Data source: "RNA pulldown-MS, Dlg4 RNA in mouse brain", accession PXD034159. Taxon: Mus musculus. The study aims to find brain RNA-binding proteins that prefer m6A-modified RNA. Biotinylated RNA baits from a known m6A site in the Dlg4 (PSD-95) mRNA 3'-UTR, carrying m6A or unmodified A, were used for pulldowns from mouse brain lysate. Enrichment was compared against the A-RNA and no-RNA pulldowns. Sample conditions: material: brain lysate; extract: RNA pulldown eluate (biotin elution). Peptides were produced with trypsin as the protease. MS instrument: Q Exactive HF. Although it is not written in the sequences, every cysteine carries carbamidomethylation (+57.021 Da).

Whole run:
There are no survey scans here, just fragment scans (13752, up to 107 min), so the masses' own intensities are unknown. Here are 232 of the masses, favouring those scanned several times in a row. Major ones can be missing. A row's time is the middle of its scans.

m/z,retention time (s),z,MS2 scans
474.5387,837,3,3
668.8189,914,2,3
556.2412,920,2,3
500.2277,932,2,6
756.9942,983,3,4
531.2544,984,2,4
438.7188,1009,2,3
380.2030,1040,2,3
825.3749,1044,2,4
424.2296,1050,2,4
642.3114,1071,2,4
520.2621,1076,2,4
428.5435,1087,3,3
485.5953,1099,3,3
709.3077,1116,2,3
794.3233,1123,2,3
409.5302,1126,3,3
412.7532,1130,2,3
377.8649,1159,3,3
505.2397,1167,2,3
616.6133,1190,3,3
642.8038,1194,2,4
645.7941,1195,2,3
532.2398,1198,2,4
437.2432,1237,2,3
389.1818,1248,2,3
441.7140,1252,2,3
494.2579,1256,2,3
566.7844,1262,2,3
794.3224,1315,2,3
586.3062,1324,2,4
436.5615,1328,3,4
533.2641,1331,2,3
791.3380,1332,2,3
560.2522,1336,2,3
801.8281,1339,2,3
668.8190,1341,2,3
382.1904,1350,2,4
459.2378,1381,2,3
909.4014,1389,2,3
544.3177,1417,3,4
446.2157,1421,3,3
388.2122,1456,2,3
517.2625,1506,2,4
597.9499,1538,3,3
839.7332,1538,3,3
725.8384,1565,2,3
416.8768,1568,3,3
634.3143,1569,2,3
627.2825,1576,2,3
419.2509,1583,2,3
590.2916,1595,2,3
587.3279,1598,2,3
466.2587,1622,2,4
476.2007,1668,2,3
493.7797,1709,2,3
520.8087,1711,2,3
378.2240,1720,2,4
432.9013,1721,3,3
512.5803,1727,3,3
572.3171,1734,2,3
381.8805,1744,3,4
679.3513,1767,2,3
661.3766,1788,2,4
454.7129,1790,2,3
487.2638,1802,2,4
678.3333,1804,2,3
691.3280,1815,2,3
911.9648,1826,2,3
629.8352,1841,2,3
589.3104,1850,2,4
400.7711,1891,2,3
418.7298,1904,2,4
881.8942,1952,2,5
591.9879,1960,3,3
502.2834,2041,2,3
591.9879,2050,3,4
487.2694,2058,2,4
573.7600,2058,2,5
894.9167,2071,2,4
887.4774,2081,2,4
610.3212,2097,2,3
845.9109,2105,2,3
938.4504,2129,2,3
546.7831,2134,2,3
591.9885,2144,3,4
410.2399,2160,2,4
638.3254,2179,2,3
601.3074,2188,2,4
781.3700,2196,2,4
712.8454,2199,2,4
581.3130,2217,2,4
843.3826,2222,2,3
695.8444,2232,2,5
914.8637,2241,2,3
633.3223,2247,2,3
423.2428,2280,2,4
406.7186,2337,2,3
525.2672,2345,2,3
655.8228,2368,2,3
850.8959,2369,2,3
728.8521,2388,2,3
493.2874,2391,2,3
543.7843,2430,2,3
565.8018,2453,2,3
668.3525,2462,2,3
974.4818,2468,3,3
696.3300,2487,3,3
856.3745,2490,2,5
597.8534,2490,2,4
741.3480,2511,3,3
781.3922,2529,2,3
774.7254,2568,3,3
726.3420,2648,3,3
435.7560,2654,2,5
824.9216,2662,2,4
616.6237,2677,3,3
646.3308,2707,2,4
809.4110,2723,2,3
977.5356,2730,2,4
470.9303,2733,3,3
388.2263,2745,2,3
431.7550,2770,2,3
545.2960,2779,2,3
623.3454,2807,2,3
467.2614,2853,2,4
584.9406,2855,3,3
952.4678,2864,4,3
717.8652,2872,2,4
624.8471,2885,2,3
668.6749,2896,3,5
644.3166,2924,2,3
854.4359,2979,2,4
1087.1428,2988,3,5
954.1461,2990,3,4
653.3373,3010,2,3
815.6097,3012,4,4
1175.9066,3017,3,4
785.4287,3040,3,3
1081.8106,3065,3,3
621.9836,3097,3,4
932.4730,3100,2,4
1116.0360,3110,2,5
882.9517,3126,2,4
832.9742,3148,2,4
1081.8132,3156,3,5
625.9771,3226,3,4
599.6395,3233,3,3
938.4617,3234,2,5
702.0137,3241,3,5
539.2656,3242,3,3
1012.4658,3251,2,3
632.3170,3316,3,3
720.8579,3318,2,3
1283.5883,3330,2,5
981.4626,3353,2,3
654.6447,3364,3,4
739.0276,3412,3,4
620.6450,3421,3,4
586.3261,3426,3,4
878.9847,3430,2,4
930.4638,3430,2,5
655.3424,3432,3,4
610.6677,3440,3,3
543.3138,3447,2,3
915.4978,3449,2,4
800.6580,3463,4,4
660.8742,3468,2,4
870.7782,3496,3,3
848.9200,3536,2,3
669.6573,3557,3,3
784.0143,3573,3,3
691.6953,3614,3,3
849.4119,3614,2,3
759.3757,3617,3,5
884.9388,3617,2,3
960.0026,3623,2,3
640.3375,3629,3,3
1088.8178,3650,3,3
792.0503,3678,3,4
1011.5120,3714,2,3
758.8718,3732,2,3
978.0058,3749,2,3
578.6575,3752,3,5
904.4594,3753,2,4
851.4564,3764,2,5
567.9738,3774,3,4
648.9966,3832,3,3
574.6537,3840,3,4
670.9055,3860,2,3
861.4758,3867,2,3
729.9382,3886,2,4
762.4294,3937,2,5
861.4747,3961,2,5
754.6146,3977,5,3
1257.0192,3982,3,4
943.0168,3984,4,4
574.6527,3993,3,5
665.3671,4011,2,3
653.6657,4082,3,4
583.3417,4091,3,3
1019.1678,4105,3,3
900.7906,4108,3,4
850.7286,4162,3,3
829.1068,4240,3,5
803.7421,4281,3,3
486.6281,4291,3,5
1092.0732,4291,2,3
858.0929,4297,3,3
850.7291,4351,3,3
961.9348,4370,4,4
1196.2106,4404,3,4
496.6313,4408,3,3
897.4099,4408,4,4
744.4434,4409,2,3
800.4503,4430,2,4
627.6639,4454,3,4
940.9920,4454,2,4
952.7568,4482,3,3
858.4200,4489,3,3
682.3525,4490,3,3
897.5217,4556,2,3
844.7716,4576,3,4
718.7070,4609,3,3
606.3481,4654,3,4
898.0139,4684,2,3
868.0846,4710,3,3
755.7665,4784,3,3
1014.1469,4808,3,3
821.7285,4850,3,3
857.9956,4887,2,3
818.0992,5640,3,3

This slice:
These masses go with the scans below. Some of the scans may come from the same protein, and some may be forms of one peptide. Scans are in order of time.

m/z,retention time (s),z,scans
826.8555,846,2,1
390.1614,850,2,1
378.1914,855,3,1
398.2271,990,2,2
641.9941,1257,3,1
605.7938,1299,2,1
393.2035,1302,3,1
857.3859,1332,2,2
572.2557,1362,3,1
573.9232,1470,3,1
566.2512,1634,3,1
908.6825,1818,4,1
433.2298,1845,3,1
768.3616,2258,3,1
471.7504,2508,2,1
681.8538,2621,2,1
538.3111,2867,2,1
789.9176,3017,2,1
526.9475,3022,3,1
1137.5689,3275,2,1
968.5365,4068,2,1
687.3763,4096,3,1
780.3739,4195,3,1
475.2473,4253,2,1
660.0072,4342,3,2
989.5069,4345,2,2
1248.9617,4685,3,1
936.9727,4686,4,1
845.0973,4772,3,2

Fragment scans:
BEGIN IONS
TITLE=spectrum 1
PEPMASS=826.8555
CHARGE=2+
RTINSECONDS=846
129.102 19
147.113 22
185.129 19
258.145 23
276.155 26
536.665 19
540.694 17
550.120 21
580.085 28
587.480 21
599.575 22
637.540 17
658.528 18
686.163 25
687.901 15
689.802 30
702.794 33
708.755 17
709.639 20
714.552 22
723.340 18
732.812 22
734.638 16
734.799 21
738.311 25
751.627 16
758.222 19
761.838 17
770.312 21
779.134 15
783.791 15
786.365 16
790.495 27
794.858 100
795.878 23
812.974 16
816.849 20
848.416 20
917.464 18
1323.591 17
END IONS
Peak annotations:
147.113	y1
276.155	y2
848.416	y7
734.799	y12++
770.312	y13++
185.129	b2
129.102	y1-H2O
258.145	y2-H2O
702.794	y12-CH4SO++
738.311	y13-CH4SO++
794.858	precursor-CH4SO++
Peptide call: IAM[Oxidation]ENDDGRTEEEK - 90%
Protein: Ataxin-2-like protein (Atxn2l, Q7TQH0)

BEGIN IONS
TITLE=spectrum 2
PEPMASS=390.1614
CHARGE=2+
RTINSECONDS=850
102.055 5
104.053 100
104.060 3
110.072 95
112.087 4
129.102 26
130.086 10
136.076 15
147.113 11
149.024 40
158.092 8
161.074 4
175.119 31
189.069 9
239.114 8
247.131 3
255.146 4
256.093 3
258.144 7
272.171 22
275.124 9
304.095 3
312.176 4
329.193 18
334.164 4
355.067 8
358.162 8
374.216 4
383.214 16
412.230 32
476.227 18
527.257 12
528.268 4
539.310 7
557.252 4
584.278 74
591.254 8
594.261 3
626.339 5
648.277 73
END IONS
Peak annotations:
175.119	y1
272.171	y2
329.193	y3
476.227	y4
591.254	y5
648.277	y6
189.069	b2
304.095	b3
158.092	y1-NH3
255.146	y2-NH3
412.230	y4-CH4SO
527.257	y5-CH4SO
584.278	y6-CH4SO
161.074	a2
358.162	precursor-CH4SO++
104.053	immonium M
112.087	immonium R-NH3
Peptide call: MGDM[Oxidation]GPR - 99%
Protein: Paraspeckle component 1 (Pspc1, Q8R326)

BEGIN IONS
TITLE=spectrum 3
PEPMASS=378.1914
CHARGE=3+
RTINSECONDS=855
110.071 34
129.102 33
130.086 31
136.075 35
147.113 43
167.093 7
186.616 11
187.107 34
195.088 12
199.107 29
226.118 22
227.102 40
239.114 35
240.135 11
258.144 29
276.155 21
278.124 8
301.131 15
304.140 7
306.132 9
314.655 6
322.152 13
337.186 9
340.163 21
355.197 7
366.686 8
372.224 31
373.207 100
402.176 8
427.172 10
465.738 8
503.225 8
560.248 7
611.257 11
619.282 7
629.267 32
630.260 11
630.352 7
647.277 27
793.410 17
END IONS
Peak annotations:
147.113	y1
276.155	y2
373.207	y3
187.107	y3++
630.352	y5
129.102	y1-H2O
130.086	y1-NH3
258.144	y2-H2O
355.197	y3-H2O
226.118	b2-H2O
227.102	b2-NH3
199.107	internal TP
Peptide call: KDGDSRTPEK - 90%
Protein: Muscular LMNA-interacting protein (Mlip, Q5FW52)
Likely interfering peptide: TTHYGSLPQK (3+, m/z 377.86): b3 340.163, y3 372.224, b4 503.225, b5 560.248, b6 647.277

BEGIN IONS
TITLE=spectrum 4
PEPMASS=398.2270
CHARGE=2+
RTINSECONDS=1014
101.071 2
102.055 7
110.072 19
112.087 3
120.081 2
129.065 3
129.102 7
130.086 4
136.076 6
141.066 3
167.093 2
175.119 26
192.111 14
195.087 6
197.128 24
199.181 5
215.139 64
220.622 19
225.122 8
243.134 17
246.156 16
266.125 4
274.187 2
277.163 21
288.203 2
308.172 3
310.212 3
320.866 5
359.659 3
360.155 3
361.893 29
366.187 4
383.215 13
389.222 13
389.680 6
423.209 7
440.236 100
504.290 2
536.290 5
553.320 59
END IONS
Peak annotations:
175.119	y1
246.156	y2
383.215	y3
440.236	y4
220.622	y4++
553.320	y5
277.163	y5++
243.134	b2
366.187	y3-NH3
423.209	y4-NH3
536.290	y5-NH3
225.122	b2-H2O
102.055	a1
215.139	a2
389.222	precursor-H2O++
167.093	internal GH-CO
195.087	internal GH
266.125	internal GHA
308.172	internal IGH
110.072	immonium H
112.087	immonium R-NH3
Peptide call: ELIGHAR - 99%
Protein: Coronin-2A (Coro2a, Q8C0P5)

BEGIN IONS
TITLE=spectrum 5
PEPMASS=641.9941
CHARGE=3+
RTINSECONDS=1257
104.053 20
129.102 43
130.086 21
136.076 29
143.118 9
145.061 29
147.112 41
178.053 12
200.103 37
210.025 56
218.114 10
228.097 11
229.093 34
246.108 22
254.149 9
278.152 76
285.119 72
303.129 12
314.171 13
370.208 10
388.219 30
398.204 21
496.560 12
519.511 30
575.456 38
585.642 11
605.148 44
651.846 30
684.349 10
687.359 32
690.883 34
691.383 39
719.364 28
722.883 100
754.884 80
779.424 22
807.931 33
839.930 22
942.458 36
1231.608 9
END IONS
Peak annotations:
147.112	y1
278.152	y2
719.364	y12++
754.884	y13++
839.930	y15++
145.061	b2
246.108	b3
303.129	b4
129.102	y1-H2O
130.086	y1-NH3
722.883	y13-CH4SO++
228.097	b3-H2O
285.119	b4-H2O
398.204	b5-H2O
218.114	a3
104.053	immonium M
Peptide call: SGTGIAAM[Oxidation]SVM[Oxidation]RPELIMK - 90%
Protein: V-type proton ATPase 16 kDa proteolipid subunit c (Atp6v0c, P63082)

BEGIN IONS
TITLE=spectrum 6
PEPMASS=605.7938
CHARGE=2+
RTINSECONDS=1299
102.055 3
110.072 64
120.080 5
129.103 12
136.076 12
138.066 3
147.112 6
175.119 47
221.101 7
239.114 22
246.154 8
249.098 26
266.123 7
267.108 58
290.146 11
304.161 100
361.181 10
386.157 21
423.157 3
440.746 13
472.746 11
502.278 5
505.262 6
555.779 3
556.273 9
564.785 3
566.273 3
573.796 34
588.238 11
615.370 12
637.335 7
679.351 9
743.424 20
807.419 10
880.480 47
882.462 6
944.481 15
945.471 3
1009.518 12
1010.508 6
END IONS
Peak annotations:
175.119	y1
566.273	y4
679.351	y5
807.419	y6
944.481	y7
472.746	y7++
267.108	b2
502.278	y4-CH4SO
743.424	y6-CH4SO
880.480	y7-CH4SO
440.746	y7-CH4SO++
1009.518	y8-CH4SO
249.098	b2-H2O
386.157	b3-H2O
239.114	a2
573.796	precursor-CH4SO++
266.123	internal HQ
102.055	immonium E
110.072	immonium H
Peptide call: HEHQLM[Oxidation]LMR - 70% or HEHQLMLM[Oxidation]R - 30%
Protein: Paraspeckle component 1 (Pspc1, Q8R326)

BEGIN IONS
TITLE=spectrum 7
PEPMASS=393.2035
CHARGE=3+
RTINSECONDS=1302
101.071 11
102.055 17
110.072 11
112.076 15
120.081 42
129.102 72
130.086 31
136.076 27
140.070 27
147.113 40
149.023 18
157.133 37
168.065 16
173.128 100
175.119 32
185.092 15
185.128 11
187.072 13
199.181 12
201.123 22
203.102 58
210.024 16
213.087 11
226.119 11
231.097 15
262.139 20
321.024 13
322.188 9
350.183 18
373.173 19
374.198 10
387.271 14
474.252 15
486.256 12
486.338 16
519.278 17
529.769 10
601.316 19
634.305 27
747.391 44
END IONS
Peak annotations:
147.113	y1
262.139	y2
519.278	y4
634.305	y5
747.391	y6
374.198	y6++
474.252	y8++
231.097	b2
129.102	y1-H2O
130.086	y1-NH3
373.173	y3-H2O
529.769	y9-H2O++
213.087	b2-H2O
203.102	a2
486.256	internal LDKE
102.055	immonium E
Peptide call: TESILDKEDK - 99%
Protein: Ataxin-2-like protein (Atxn2l, Q7TQH0)

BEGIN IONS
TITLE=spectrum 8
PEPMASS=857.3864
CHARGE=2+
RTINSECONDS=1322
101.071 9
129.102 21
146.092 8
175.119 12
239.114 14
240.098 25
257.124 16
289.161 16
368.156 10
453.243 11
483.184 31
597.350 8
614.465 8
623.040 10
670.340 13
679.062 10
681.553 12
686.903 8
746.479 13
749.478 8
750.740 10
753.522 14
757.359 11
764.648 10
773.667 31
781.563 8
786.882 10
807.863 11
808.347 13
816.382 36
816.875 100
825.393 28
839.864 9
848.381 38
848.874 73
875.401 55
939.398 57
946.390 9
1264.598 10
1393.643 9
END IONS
Peak annotations:
175.119	y1
289.161	y2
939.398	y7
257.124	b2
875.401	y7-CH4SO
1264.598	y11-CH4SO
1393.643	y12-CH4SO
239.114	b2-H2O
240.098	b2-NH3
368.156	b3-H2O
483.184	b5-NH3
757.359	b7-H2O
101.071	a1
848.381	precursor-H2O++
848.874	precursor-NH3++
Peptide call: QQEGGFKPNYM[Oxidation]ENR - 90%
Protein: Paraspeckle component 1 (Pspc1, Q8R326)

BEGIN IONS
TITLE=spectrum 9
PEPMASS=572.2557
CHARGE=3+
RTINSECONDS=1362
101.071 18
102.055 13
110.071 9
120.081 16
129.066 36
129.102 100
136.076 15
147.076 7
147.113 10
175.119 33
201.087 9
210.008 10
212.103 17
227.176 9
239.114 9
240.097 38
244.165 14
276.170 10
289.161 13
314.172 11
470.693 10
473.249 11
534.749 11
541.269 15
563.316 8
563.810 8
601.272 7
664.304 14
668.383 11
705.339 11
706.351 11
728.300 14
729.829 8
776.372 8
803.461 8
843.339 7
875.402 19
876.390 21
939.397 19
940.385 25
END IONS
Relative to scan 8, this peptide measures about 0.99 Da heavier. Shared peaks include scan 8's y1 and y2. Shifted by that mass: that scan's y7 to 940.385.
Peak annotations:
175.119	y1
289.161	y2
728.300	y5
843.339	y6
940.385	y7
470.693	y7++
534.749	y8++
729.829	y12++
664.304	y5-CH4SO
876.390	y7-CH4SO
239.114	b2-H2O
240.097	b2-NH3
101.071	a1
102.055	immonium E
120.081	immonium F
136.076	immonium Y
Peptide call: QQEGGFKPN[Deamidated]YM[Oxidation]ENR - 98%
Protein: Paraspeckle component 1 (Pspc1, Q8R326)

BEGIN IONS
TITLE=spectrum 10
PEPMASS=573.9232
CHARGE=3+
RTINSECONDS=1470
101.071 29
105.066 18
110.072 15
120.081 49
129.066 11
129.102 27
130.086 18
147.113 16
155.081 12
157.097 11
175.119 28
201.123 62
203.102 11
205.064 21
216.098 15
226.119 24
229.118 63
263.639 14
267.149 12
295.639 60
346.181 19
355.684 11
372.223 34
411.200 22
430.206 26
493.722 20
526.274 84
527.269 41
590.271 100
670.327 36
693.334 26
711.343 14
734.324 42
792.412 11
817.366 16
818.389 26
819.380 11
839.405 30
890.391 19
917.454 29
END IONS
Peak annotations:
175.119	y1
346.181	y3
590.271	y5
295.639	y5++
734.324	y7
430.206	b4
527.269	b5
711.343	b7
839.405	b8
526.274	y5-CH4SO
263.639	y5-CH4SO++
670.327	y7-CH4SO
817.366	y8-CH4SO
693.334	b7-H2O
101.071	immonium Q
120.081	immonium F
Peptide call: FPQGPPSQM[Oxidation]GSPM[Oxidation]GNR - 99%
Protein: Paraspeckle component 1 (Pspc1, Q8R326)

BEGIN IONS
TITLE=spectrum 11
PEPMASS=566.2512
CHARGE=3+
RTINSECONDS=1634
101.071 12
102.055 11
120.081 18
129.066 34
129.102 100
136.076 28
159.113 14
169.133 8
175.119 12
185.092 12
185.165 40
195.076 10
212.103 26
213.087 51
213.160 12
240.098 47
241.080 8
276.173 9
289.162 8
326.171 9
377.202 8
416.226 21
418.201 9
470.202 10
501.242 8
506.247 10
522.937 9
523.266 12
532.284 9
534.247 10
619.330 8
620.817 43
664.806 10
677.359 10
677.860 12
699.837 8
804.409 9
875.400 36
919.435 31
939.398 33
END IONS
Relative to scan 8, the neutral mass is about 17.03 Da lighter. Shared peaks include scan 8's y1, y2 and y7. Shifted by that mass: scan 8's b2 to 240.098.
Peak annotations:
175.119	y1
289.162	y2
418.201	y3
939.398	y7
470.202	y7++
534.247	y8++
664.806	y11++
240.098	b2
501.242	y4-CH4SO
875.400	y7-CH4SO
212.103	a2
101.071	immonium Q
102.055	immonium E
120.081	immonium F
136.076	immonium Y
Peptide call: [Gln->pyro-Glu]-QQEGGFKPNYM[Oxidation]ENR - 99%
Protein: Paraspeckle component 1 (Pspc1, Q8R326)
Likely interfering peptide: VLDNAIETEK (2+, m/z 566.30): b2 213.160, y3 377.202, y4 506.247, y5 619.330, y7 804.409, y8 919.435

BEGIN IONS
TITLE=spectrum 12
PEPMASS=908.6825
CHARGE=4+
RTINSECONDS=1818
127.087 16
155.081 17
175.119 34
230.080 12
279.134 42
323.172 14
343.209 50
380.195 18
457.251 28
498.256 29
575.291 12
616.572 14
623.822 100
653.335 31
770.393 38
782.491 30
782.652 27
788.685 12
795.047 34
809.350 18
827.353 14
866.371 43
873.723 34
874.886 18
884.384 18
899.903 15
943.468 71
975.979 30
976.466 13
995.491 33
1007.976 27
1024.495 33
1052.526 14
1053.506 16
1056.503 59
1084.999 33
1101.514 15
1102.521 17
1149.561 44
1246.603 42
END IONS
Peak annotations:
175.119	y1
343.209	y3
457.251	y4
770.393	y7
995.491	y9
498.256	y9++
1052.526	y10
1149.561	y11
575.291	y11++
623.822	y12++
1007.976	y20++
1056.503	y21++
1084.999	y22++
155.081	b2
827.353	b9
884.384	b10
975.979	y20-CH4SO++
809.350	b9-H2O
866.371	b10-H2O
127.087	a2
323.172	internal PPQ
380.195	internal QGPP
Peptide call: GPSGSQGQQGPPQGSLGPPPQGGM[Oxidation]QGPPGPQGQQNPAR - 90%
Protein: pre-mRNA 3' end processing protein WDR33 (Wdr33, Q8K4P0)

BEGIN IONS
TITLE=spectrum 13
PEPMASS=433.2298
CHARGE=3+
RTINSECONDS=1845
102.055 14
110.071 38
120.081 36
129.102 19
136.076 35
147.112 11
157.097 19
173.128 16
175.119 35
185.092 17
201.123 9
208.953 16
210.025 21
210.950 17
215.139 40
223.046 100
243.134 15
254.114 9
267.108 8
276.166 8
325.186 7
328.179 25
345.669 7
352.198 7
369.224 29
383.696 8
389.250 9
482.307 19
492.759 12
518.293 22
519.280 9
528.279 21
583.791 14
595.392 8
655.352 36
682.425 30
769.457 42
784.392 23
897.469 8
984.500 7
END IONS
Peak annotations: nothing assigned
Peptide call: no confident match

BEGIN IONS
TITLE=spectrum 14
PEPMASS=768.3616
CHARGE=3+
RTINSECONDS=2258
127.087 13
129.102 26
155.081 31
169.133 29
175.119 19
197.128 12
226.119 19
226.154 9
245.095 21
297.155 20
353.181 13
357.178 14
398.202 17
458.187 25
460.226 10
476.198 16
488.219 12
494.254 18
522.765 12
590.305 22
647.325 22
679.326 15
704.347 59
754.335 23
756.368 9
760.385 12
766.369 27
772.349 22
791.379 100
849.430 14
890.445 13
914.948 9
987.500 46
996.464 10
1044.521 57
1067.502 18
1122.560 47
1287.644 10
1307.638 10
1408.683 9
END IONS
Peak annotations:
175.119	y1
590.305	y6
647.325	y7
704.347	y8
791.379	y9
890.445	y10
987.500	y11
494.254	y11++
1044.521	y12
522.765	y12++
1287.644	y15
766.369	y17++
476.198	b5
772.349	b8
458.187	b5-H2O
754.335	b8-H2O
127.087	internal GP-CO
155.081	internal GP
169.133	internal PV-CO
197.128	internal PV
226.119	internal PQ
245.095	internal PM[Oxidation]
297.155	internal PQA
398.202	internal TPQA
488.219	internal PM[Oxidation]SGV
Peptide call: TGSETPQAPM[Oxidation]SGVGPVSGGPGGFGR - 90%
Protein: Paraspeckle component 1 (Pspc1, Q8R326)

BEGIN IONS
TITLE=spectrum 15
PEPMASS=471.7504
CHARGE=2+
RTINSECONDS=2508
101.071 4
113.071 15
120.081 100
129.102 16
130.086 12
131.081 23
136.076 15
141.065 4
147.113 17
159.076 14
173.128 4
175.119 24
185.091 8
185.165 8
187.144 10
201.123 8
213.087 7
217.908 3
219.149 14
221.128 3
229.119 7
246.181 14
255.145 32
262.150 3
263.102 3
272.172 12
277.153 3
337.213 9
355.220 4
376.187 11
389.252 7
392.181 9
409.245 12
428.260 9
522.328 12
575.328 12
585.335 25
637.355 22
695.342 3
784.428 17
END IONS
Peak annotations:
147.113	y1
246.181	y2
409.245	y3
522.328	y4
637.355	y5
784.428	y6
159.076	b2
129.102	y1-H2O
130.086	y1-NH3
141.065	b2-H2O
131.081	a2
201.123	internal DI-CO
229.119	internal DI
263.102	internal FD
277.153	internal IY
376.187	internal FDI
392.181	internal DIY
120.081	immonium F
136.076	immonium Y
Peptide call: GTFDIYVK - 99%
Protein: cAMP-dependent protein kinase type II-beta regulatory subunit (Prkar2b, P31324)

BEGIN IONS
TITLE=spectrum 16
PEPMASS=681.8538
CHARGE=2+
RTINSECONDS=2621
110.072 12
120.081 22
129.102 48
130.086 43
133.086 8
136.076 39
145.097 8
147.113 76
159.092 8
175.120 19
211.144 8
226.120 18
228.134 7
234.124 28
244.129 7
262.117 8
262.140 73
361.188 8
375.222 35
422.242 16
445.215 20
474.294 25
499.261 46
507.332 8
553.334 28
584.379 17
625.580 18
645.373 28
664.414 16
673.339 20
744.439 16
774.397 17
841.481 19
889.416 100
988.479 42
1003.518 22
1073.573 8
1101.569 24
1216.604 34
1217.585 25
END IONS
Peak annotations:
147.113	y1
262.140	y2
375.222	y3
474.294	y4
499.261	b4
774.397	b6
889.416	b7
445.215	b7++
988.479	b8
1101.569	b9
1216.604	b10
129.102	y1-H2O
130.086	y1-NH3
244.129	y2-H2O
1073.573	a9
673.339	precursor-NH3++
228.134	internal NL
120.081	immonium F
Peptide call: RNLDFQDVLDK - 99%
Protein: RNA-splicing ligase RtcB homolog (Rtcb, Q99LF4)

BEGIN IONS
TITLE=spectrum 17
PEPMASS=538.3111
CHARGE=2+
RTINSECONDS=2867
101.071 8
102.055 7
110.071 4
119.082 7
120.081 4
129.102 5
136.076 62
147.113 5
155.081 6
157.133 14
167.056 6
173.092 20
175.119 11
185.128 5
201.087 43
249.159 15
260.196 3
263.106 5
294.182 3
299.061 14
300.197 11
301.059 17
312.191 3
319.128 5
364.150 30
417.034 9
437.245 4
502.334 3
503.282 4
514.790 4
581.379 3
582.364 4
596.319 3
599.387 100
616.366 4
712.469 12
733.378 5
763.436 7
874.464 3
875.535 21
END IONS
Peak annotations:
175.119	y1
502.334	y4
599.387	y5
300.197	y5++
712.469	y6
875.535	y7
201.087	b2
364.150	b3
581.379	y5-H2O
582.364	y5-NH3
173.092	a2
294.182	internal IPT-H2O
312.191	internal IPT
102.055	immonium E
136.076	immonium Y
Peptide call: AEYIPTIIR - 99%
Protein: NMDA receptor synaptonuclear signaling and neuronal migration factor (Nsmf, Q99NF2)

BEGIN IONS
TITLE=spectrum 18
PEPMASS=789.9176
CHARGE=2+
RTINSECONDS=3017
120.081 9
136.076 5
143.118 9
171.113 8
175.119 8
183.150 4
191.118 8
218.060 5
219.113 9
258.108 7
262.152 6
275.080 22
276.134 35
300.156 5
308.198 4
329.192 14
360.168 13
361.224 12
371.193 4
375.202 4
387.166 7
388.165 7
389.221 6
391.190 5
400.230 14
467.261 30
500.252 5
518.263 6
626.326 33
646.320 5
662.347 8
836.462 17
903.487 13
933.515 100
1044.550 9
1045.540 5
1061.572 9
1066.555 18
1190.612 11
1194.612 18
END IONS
Peak annotations:
175.119	y1
329.192	y3
400.230	y4
626.326	y6
836.462	y8
933.515	y9
467.261	y9++
1061.572	y10
1190.612	y11
219.113	b2
276.134	b3
389.221	b4
518.263	b5
646.320	b6
1044.550	y10-NH3
500.252	b5-H2O
191.118	a2
361.224	a4
143.118	internal GL-CO
171.113	internal GL
258.108	internal EQ
300.156	internal GLE
308.198	internal PPL
371.193	internal LEQ
120.081	immonium F
Peptide call: AFGLEQPPLPEAPGR - 99%
Protein: NMDA receptor synaptonuclear signaling and neuronal migration factor (Nsmf, Q99NF2)

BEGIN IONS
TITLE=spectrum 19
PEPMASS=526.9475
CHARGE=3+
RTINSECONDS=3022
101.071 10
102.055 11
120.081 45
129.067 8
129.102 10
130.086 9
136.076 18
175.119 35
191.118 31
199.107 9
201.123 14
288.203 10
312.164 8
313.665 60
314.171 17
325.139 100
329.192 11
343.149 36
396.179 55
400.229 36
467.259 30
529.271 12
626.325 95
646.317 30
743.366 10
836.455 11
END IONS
The same neutral mass as scan 18, at another charge and at about the same time. Shared peaks include scan 18's b6, y1, y3, y4, y6, y8 and y9++.
Peak annotations:
175.119	y1
329.192	y3
400.229	y4
529.271	y5
626.325	y6
313.665	y6++
836.455	y8
467.259	y9++
646.317	b6
743.366	b7
312.164	y3-NH3
191.118	a2
101.071	immonium Q
102.055	immonium E
120.081	immonium F
Peptide call: AFGLEQPPLPEAPGR - 99%
Protein: NMDA receptor synaptonuclear signaling and neuronal migration factor (Nsmf, Q99NF2)

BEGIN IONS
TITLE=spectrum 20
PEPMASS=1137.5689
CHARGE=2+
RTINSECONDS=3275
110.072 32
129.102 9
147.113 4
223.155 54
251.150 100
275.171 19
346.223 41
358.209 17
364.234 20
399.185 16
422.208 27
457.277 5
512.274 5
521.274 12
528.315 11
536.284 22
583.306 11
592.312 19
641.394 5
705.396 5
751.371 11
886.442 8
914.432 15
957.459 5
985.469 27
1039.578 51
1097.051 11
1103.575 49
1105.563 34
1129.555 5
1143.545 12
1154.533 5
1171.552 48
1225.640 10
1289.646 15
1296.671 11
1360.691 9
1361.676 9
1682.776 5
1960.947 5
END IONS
Peak annotations:
147.113	y1
275.171	y3
422.208	y4
521.274	y5
592.312	y6
705.396	y7
1103.575	y11
1289.646	y12
1360.691	y13
251.150	b2
364.234	b3
536.284	b5
751.371	b7
914.432	b8
985.469	b9
1171.552	b10
129.102	y1-H2O
358.209	y4-CH4SO
457.277	y5-CH4SO
528.315	y6-CH4SO
641.394	y7-CH4SO
1039.578	y11-CH4SO
346.223	b3-H2O
1154.533	b10-NH3
223.155	a2
886.442	a8
1105.563	precursor-CH4SO++
399.185	internal PTAE
512.274	internal PTAEI
583.306	internal PTAEIA
110.072	immonium H
Peptide call: HLLGDTNYAWPTAEIAVM[Oxidation]GAK - 99%
Protein: Propionyl-CoA carboxylase beta chain, mitochondrial (Pccb, Q99MN9)

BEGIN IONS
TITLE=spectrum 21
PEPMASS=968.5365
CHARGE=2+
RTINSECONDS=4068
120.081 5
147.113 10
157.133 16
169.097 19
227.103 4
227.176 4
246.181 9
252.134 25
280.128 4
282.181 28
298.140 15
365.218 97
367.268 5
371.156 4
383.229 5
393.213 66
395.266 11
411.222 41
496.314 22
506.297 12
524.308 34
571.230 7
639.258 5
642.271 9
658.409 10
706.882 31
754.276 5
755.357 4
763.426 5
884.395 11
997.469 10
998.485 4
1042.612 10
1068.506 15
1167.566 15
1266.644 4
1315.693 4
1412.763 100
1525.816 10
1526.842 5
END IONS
Peak annotations:
147.113	y1
246.181	y2
658.409	y6
1042.612	y10
1412.763	y14
706.882	y14++
763.426	y15++
227.103	b2
298.140	b3
411.222	b4
524.308	b5
280.128	b3-H2O
393.213	b4-H2O
506.297	b5-H2O
383.229	a4
496.314	a5
169.097	internal PA
227.176	internal LL
282.181	internal PAL
371.156	internal PGSE
395.266	internal PALL
Peptide call: EPALLPGSEAEAIELAVVK - 99%
Protein: NMDA receptor synaptonuclear signaling and neuronal migration factor (Nsmf, Q99NF2)

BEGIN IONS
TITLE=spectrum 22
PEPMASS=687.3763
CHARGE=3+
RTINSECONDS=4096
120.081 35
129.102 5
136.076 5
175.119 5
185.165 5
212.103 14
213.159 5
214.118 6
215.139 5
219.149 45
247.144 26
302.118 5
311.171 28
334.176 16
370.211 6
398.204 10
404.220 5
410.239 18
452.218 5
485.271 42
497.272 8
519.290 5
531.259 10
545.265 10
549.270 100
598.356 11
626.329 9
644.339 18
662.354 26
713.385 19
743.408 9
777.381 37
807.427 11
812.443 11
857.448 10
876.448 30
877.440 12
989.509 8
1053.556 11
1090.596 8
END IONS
Peak annotations:
452.218	y4
549.270	y5
662.354	y6
777.381	y7
876.448	y8
247.144	b2
334.176	b3
644.339	b6
743.408	b7
857.448	b8
129.102	y1-H2O
485.271	y5-CH4SO
531.259	y5-H2O
598.356	y6-CH4SO
713.385	y7-CH4SO
626.329	b6-H2O
219.149	a2
185.165	internal LV-CO
212.103	internal PN
213.159	internal LV
214.118	internal NV
215.139	internal LT
302.118	internal PGM[Oxidation]
311.171	internal PNV
398.204	internal SPNV
410.239	internal PNVV
120.081	immonium F
Peptide call: VFSPNVVNLTLVDLPGM[Oxidation]TK - 99%
Protein: Dynamin-1-like protein (Dnm1l, Q8K1M6)

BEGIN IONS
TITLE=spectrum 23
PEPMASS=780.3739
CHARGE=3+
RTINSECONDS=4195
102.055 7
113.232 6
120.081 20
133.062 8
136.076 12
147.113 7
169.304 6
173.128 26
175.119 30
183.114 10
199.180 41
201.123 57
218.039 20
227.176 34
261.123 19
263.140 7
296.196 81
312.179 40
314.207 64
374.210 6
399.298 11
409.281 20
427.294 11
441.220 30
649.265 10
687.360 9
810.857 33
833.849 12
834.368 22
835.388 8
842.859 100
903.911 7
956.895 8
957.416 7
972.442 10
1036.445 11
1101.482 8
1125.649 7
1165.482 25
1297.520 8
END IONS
Peak annotations:
175.119	y1
312.179	y2
441.220	y3
687.360	y5
1036.445	y8
1165.482	y9
842.859	y14++
956.895	y16++
201.123	b2
314.207	b3
427.294	b4
810.857	y14-CH4SO++
833.849	y14-H2O++
183.114	b2-H2O
296.196	b3-H2O
409.281	b4-H2O
173.128	a2
399.298	a4
199.180	internal LL-CO
227.176	internal LL
649.265	internal PGSFME
102.055	immonium E
120.081	immonium F
Peptide call: ISLLLDPGSFMESDM[Oxidation]FVEHR - 98%
Protein: Propionyl-CoA carboxylase beta chain, mitochondrial (Pccb, Q99MN9)

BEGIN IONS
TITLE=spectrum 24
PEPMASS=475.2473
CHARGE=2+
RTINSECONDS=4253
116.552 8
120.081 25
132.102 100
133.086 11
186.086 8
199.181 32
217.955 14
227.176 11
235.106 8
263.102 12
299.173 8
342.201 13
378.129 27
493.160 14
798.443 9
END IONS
Peak annotations:
132.102	y1
227.176	b2
342.201	b3
199.181	a2
235.106	internal DF-CO
263.102	internal DF
378.129	internal DFD
493.160	internal DFDD
120.081	immonium F
Peptide call: LLDFDDVL - 90%
Protein: NMDA receptor synaptonuclear signaling and neuronal migration factor (Nsmf, Q99NF2)

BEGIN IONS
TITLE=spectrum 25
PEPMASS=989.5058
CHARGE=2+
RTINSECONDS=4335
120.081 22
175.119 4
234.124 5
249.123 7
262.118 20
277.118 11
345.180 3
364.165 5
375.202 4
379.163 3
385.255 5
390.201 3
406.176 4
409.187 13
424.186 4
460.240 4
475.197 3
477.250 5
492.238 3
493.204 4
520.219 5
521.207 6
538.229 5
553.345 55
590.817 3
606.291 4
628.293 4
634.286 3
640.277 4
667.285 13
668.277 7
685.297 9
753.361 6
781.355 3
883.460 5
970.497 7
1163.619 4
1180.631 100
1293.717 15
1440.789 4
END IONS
Peak annotations:
175.119	y1
385.255	y3
553.345	y5
883.460	y8
970.497	y9
1180.631	y11
590.817	y11++
1293.717	y12
1440.789	y13
277.118	b2
424.186	b3
538.229	b4
685.297	b5
406.176	b3-H2O
520.219	b4-H2O
521.207	b4-NH3
667.285	b5-H2O
668.277	b5-NH3
781.355	b6-NH3
249.123	a2
234.124	internal FN-CO
262.118	internal FN
375.202	internal NFL
409.187	internal FFN
628.293	internal PLSSQD
120.081	immonium F
Peptide call: EFFNFLPLSSQDPAPIR - 99%
Protein: Propionyl-CoA carboxylase beta chain, mitochondrial (Pccb, Q99MN9)

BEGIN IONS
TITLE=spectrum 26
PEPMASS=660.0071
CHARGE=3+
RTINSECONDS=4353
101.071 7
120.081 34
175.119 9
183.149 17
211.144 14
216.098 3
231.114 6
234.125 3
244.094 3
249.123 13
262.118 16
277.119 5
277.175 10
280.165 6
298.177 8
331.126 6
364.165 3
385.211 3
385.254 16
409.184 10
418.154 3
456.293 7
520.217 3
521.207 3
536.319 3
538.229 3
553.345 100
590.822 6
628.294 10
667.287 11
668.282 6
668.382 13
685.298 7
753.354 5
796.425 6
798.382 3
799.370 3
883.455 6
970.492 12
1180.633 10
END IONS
The same neutral mass as scan 25, in a different charge state and at about the same time. Recurring here: that scan's b5, y1, y3, y5, y8, y9, y11 and y11++.
Peak annotations:
175.119	y1
385.254	y3
456.293	y4
553.345	y5
277.175	y5++
668.382	y6
796.425	y7
883.455	y8
970.492	y9
1180.633	y11
590.822	y11++
277.119	b2
538.229	b4
685.298	b5
798.382	b6
536.319	y5-NH3
520.217	b4-H2O
521.207	b4-NH3
667.287	b5-H2O
668.282	b5-NH3
249.123	a2
183.149	internal LP-CO
211.144	internal LP
216.098	internal SQ
234.125	internal FN-CO
244.094	internal QD
262.118	internal FN
280.165	internal PLS-H2O
298.177	internal PLS
331.126	internal SQD
385.211	internal PLSS
409.184	internal FFN
418.154	internal SSQD
628.294	internal PLSSQD
101.071	immonium Q
120.081	immonium F
Peptide call: EFFNFLPLSSQDPAPIR - 99%
Protein: Propionyl-CoA carboxylase beta chain, mitochondrial (Pccb, Q99MN9)

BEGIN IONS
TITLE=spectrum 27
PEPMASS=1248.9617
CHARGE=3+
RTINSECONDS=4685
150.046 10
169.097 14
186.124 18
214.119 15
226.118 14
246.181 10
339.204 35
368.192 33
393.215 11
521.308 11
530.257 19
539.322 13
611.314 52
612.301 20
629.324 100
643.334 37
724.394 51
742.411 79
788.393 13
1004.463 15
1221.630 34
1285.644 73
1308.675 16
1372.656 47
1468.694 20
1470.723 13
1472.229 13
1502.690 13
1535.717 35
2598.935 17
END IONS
Peak annotations:
246.181	y2
393.215	y3
788.393	y6
1004.463	y8
1285.644	y11
643.334	y11++
1372.656	y12
1535.717	y13
214.119	b2
530.257	b6
629.324	b7
742.411	b8
1308.675	y12-CH4SO
368.192	b4-H2O
611.314	b7-H2O
612.301	b7-NH3
724.394	b8-H2O
186.124	a2
169.097	internal PA
226.118	internal PQ
339.204	internal IPQ
Peptide call: NVTASGVIPQISLIM[Oxidation]GPCAGGAVYSPALTDFTFM[Oxidation]VK - 90%
Protein: Propionyl-CoA carboxylase beta chain, mitochondrial (Pccb, Q99MN9)

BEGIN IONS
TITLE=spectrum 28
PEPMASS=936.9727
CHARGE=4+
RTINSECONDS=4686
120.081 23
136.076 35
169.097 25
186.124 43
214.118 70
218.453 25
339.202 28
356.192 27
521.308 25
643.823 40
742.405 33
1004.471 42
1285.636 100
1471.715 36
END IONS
The same neutral mass as scan 27, at another charge and at about the same time. Recurring here: that scan's b2, b8, y8 and y11.
Peak annotations:
1004.471	y8
1285.636	y11
214.118	b2
742.405	b8
186.124	a2
169.097	internal PA
339.202	internal IPQ
120.081	immonium F
136.076	immonium Y
Peptide call: NVTASGVIPQISLIM[Oxidation]GPCAGGAVYSPALTDFTFM[Oxidation]VK - 60%
Protein: Propionyl-CoA carboxylase beta chain, mitochondrial (Pccb, Q99MN9), if the peptide is right

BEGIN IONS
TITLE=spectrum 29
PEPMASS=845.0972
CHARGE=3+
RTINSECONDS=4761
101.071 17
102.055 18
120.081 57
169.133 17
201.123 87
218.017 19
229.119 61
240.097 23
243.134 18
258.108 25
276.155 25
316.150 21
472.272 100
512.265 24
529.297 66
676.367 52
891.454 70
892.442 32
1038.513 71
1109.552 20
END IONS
Peak annotations:
276.155	y2
472.272	y4
529.297	y5
676.367	y6
891.454	y8
1038.513	y9
1109.552	y10
229.119	b2
316.150	b3
512.265	b5
201.123	a2
240.097	internal EQ-H2O
243.134	internal EL
258.108	internal EQ
101.071	immonium Q
102.055	immonium E
120.081	immonium F
Peptide call: N[Deamidated]LSPVVSNELLEQAFSQFGPVEK - 85%
Protein: Paraspeckle component 1 (Pspc1, Q8R326)

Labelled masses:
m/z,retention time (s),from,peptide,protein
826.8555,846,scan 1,IAM[Oxidation]ENDDGRTEEEK,Atxn2l
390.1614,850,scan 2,MGDM[Oxidation]GPR,Pspc1
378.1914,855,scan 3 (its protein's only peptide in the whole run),KDGDSRTPEK,Mlip (rests on one peptide)
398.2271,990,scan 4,ELIGHAR,Coro2a
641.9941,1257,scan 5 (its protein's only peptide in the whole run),SGTGIAAM[Oxidation]SVM[Oxidation]RPELIMK,Atp6v0c (rests on one peptide)
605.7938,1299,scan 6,HEHQLM[Oxidation]LMR (site uncertain),Pspc1
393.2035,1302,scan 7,TESILDKEDK,Atxn2l
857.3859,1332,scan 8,QQEGGFKPNYM[Oxidation]ENR,Pspc1
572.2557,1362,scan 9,QQEGGFKPN[Deamidated]YM[Oxidation]ENR,Pspc1
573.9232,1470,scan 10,FPQGPPSQM[Oxidation]GSPM[Oxidation]GNR,Pspc1
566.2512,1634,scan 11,[Gln->pyro-Glu]-QQEGGFKPNYM[Oxidation]ENR,Pspc1
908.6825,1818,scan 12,GPSGSQGQQGPPQGSLGPPPQGGM[Oxidation]QGPPGPQGQQNPAR,Wdr33
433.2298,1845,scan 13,unknown,-
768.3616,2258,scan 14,TGSETPQAPM[Oxidation]SGVGPVSGGPGGFGR,Pspc1
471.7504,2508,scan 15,GTFDIYVK,Prkar2b
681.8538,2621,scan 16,RNLDFQDVLDK,Rtcb
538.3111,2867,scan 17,AEYIPTIIR,Nsmf
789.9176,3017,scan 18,AFGLEQPPLPEAPGR,Nsmf
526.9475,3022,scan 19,AFGLEQPPLPEAPGR,Nsmf
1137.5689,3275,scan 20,HLLGDTNYAWPTAEIAVM[Oxidation]GAK,Pccb
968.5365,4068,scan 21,EPALLPGSEAEAIELAVVK,Nsmf
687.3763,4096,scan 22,VFSPNVVNLTLVDLPGM[Oxidation]TK,Dnm1l
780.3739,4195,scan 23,ISLLLDPGSFMESDM[Oxidation]FVEHR,Pccb
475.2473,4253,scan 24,LLDFDDVL,Nsmf
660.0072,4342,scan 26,EFFNFLPLSSQDPAPIR,Pccb
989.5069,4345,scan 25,EFFNFLPLSSQDPAPIR,Pccb
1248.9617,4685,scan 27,NVTASGVIPQISLIM[Oxidation]GPCAGGAVYSPALTDFTFM[Oxidation]VK,Pccb
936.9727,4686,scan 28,NVTASGVIPQISLIM[Oxidation]GPCAGGAVYSPALTDFTFM[Oxidation]VK (uncertain),"Pccb, if the peptide is right"
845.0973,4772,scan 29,N[Deamidated]LSPVVSNELLEQAFSQFGPVEK,Pspc1

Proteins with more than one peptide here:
- Scans 1 and 7: 2 peptides of Ataxin-2-like protein (Atxn2l, Q7TQH0). These scans cover residues 311-324 and 603-612 of its 1049 residues.
- Scans 2, 6, 8, 9, 10, 11, 14 and 29: 6 peptides of Paraspeckle component 1 (Pspc1, Q8R326). These scans cover residues 161-183, 312-320, 374-387, 393-399 and 467-507 of its 523 residues.
- Scans 17, 18, 19, 21 and 24: 4 peptides of NMDA receptor synaptonuclear signaling and neuronal migration factor (Nsmf, Q99NF2). These scans cover residues 107-125, 183-197, 360-368 and 525-532 of its 532 residues.
- Scans 20, 23, 25, 26 and 27: 4 peptides of Propionyl-CoA carboxylase beta chain, mitochondrial (Pccb, Q99MN9). These scans cover residues 72-91, 185-220, 275-291 and 448-468 of its 541 residues. Scan 28 may belong here too.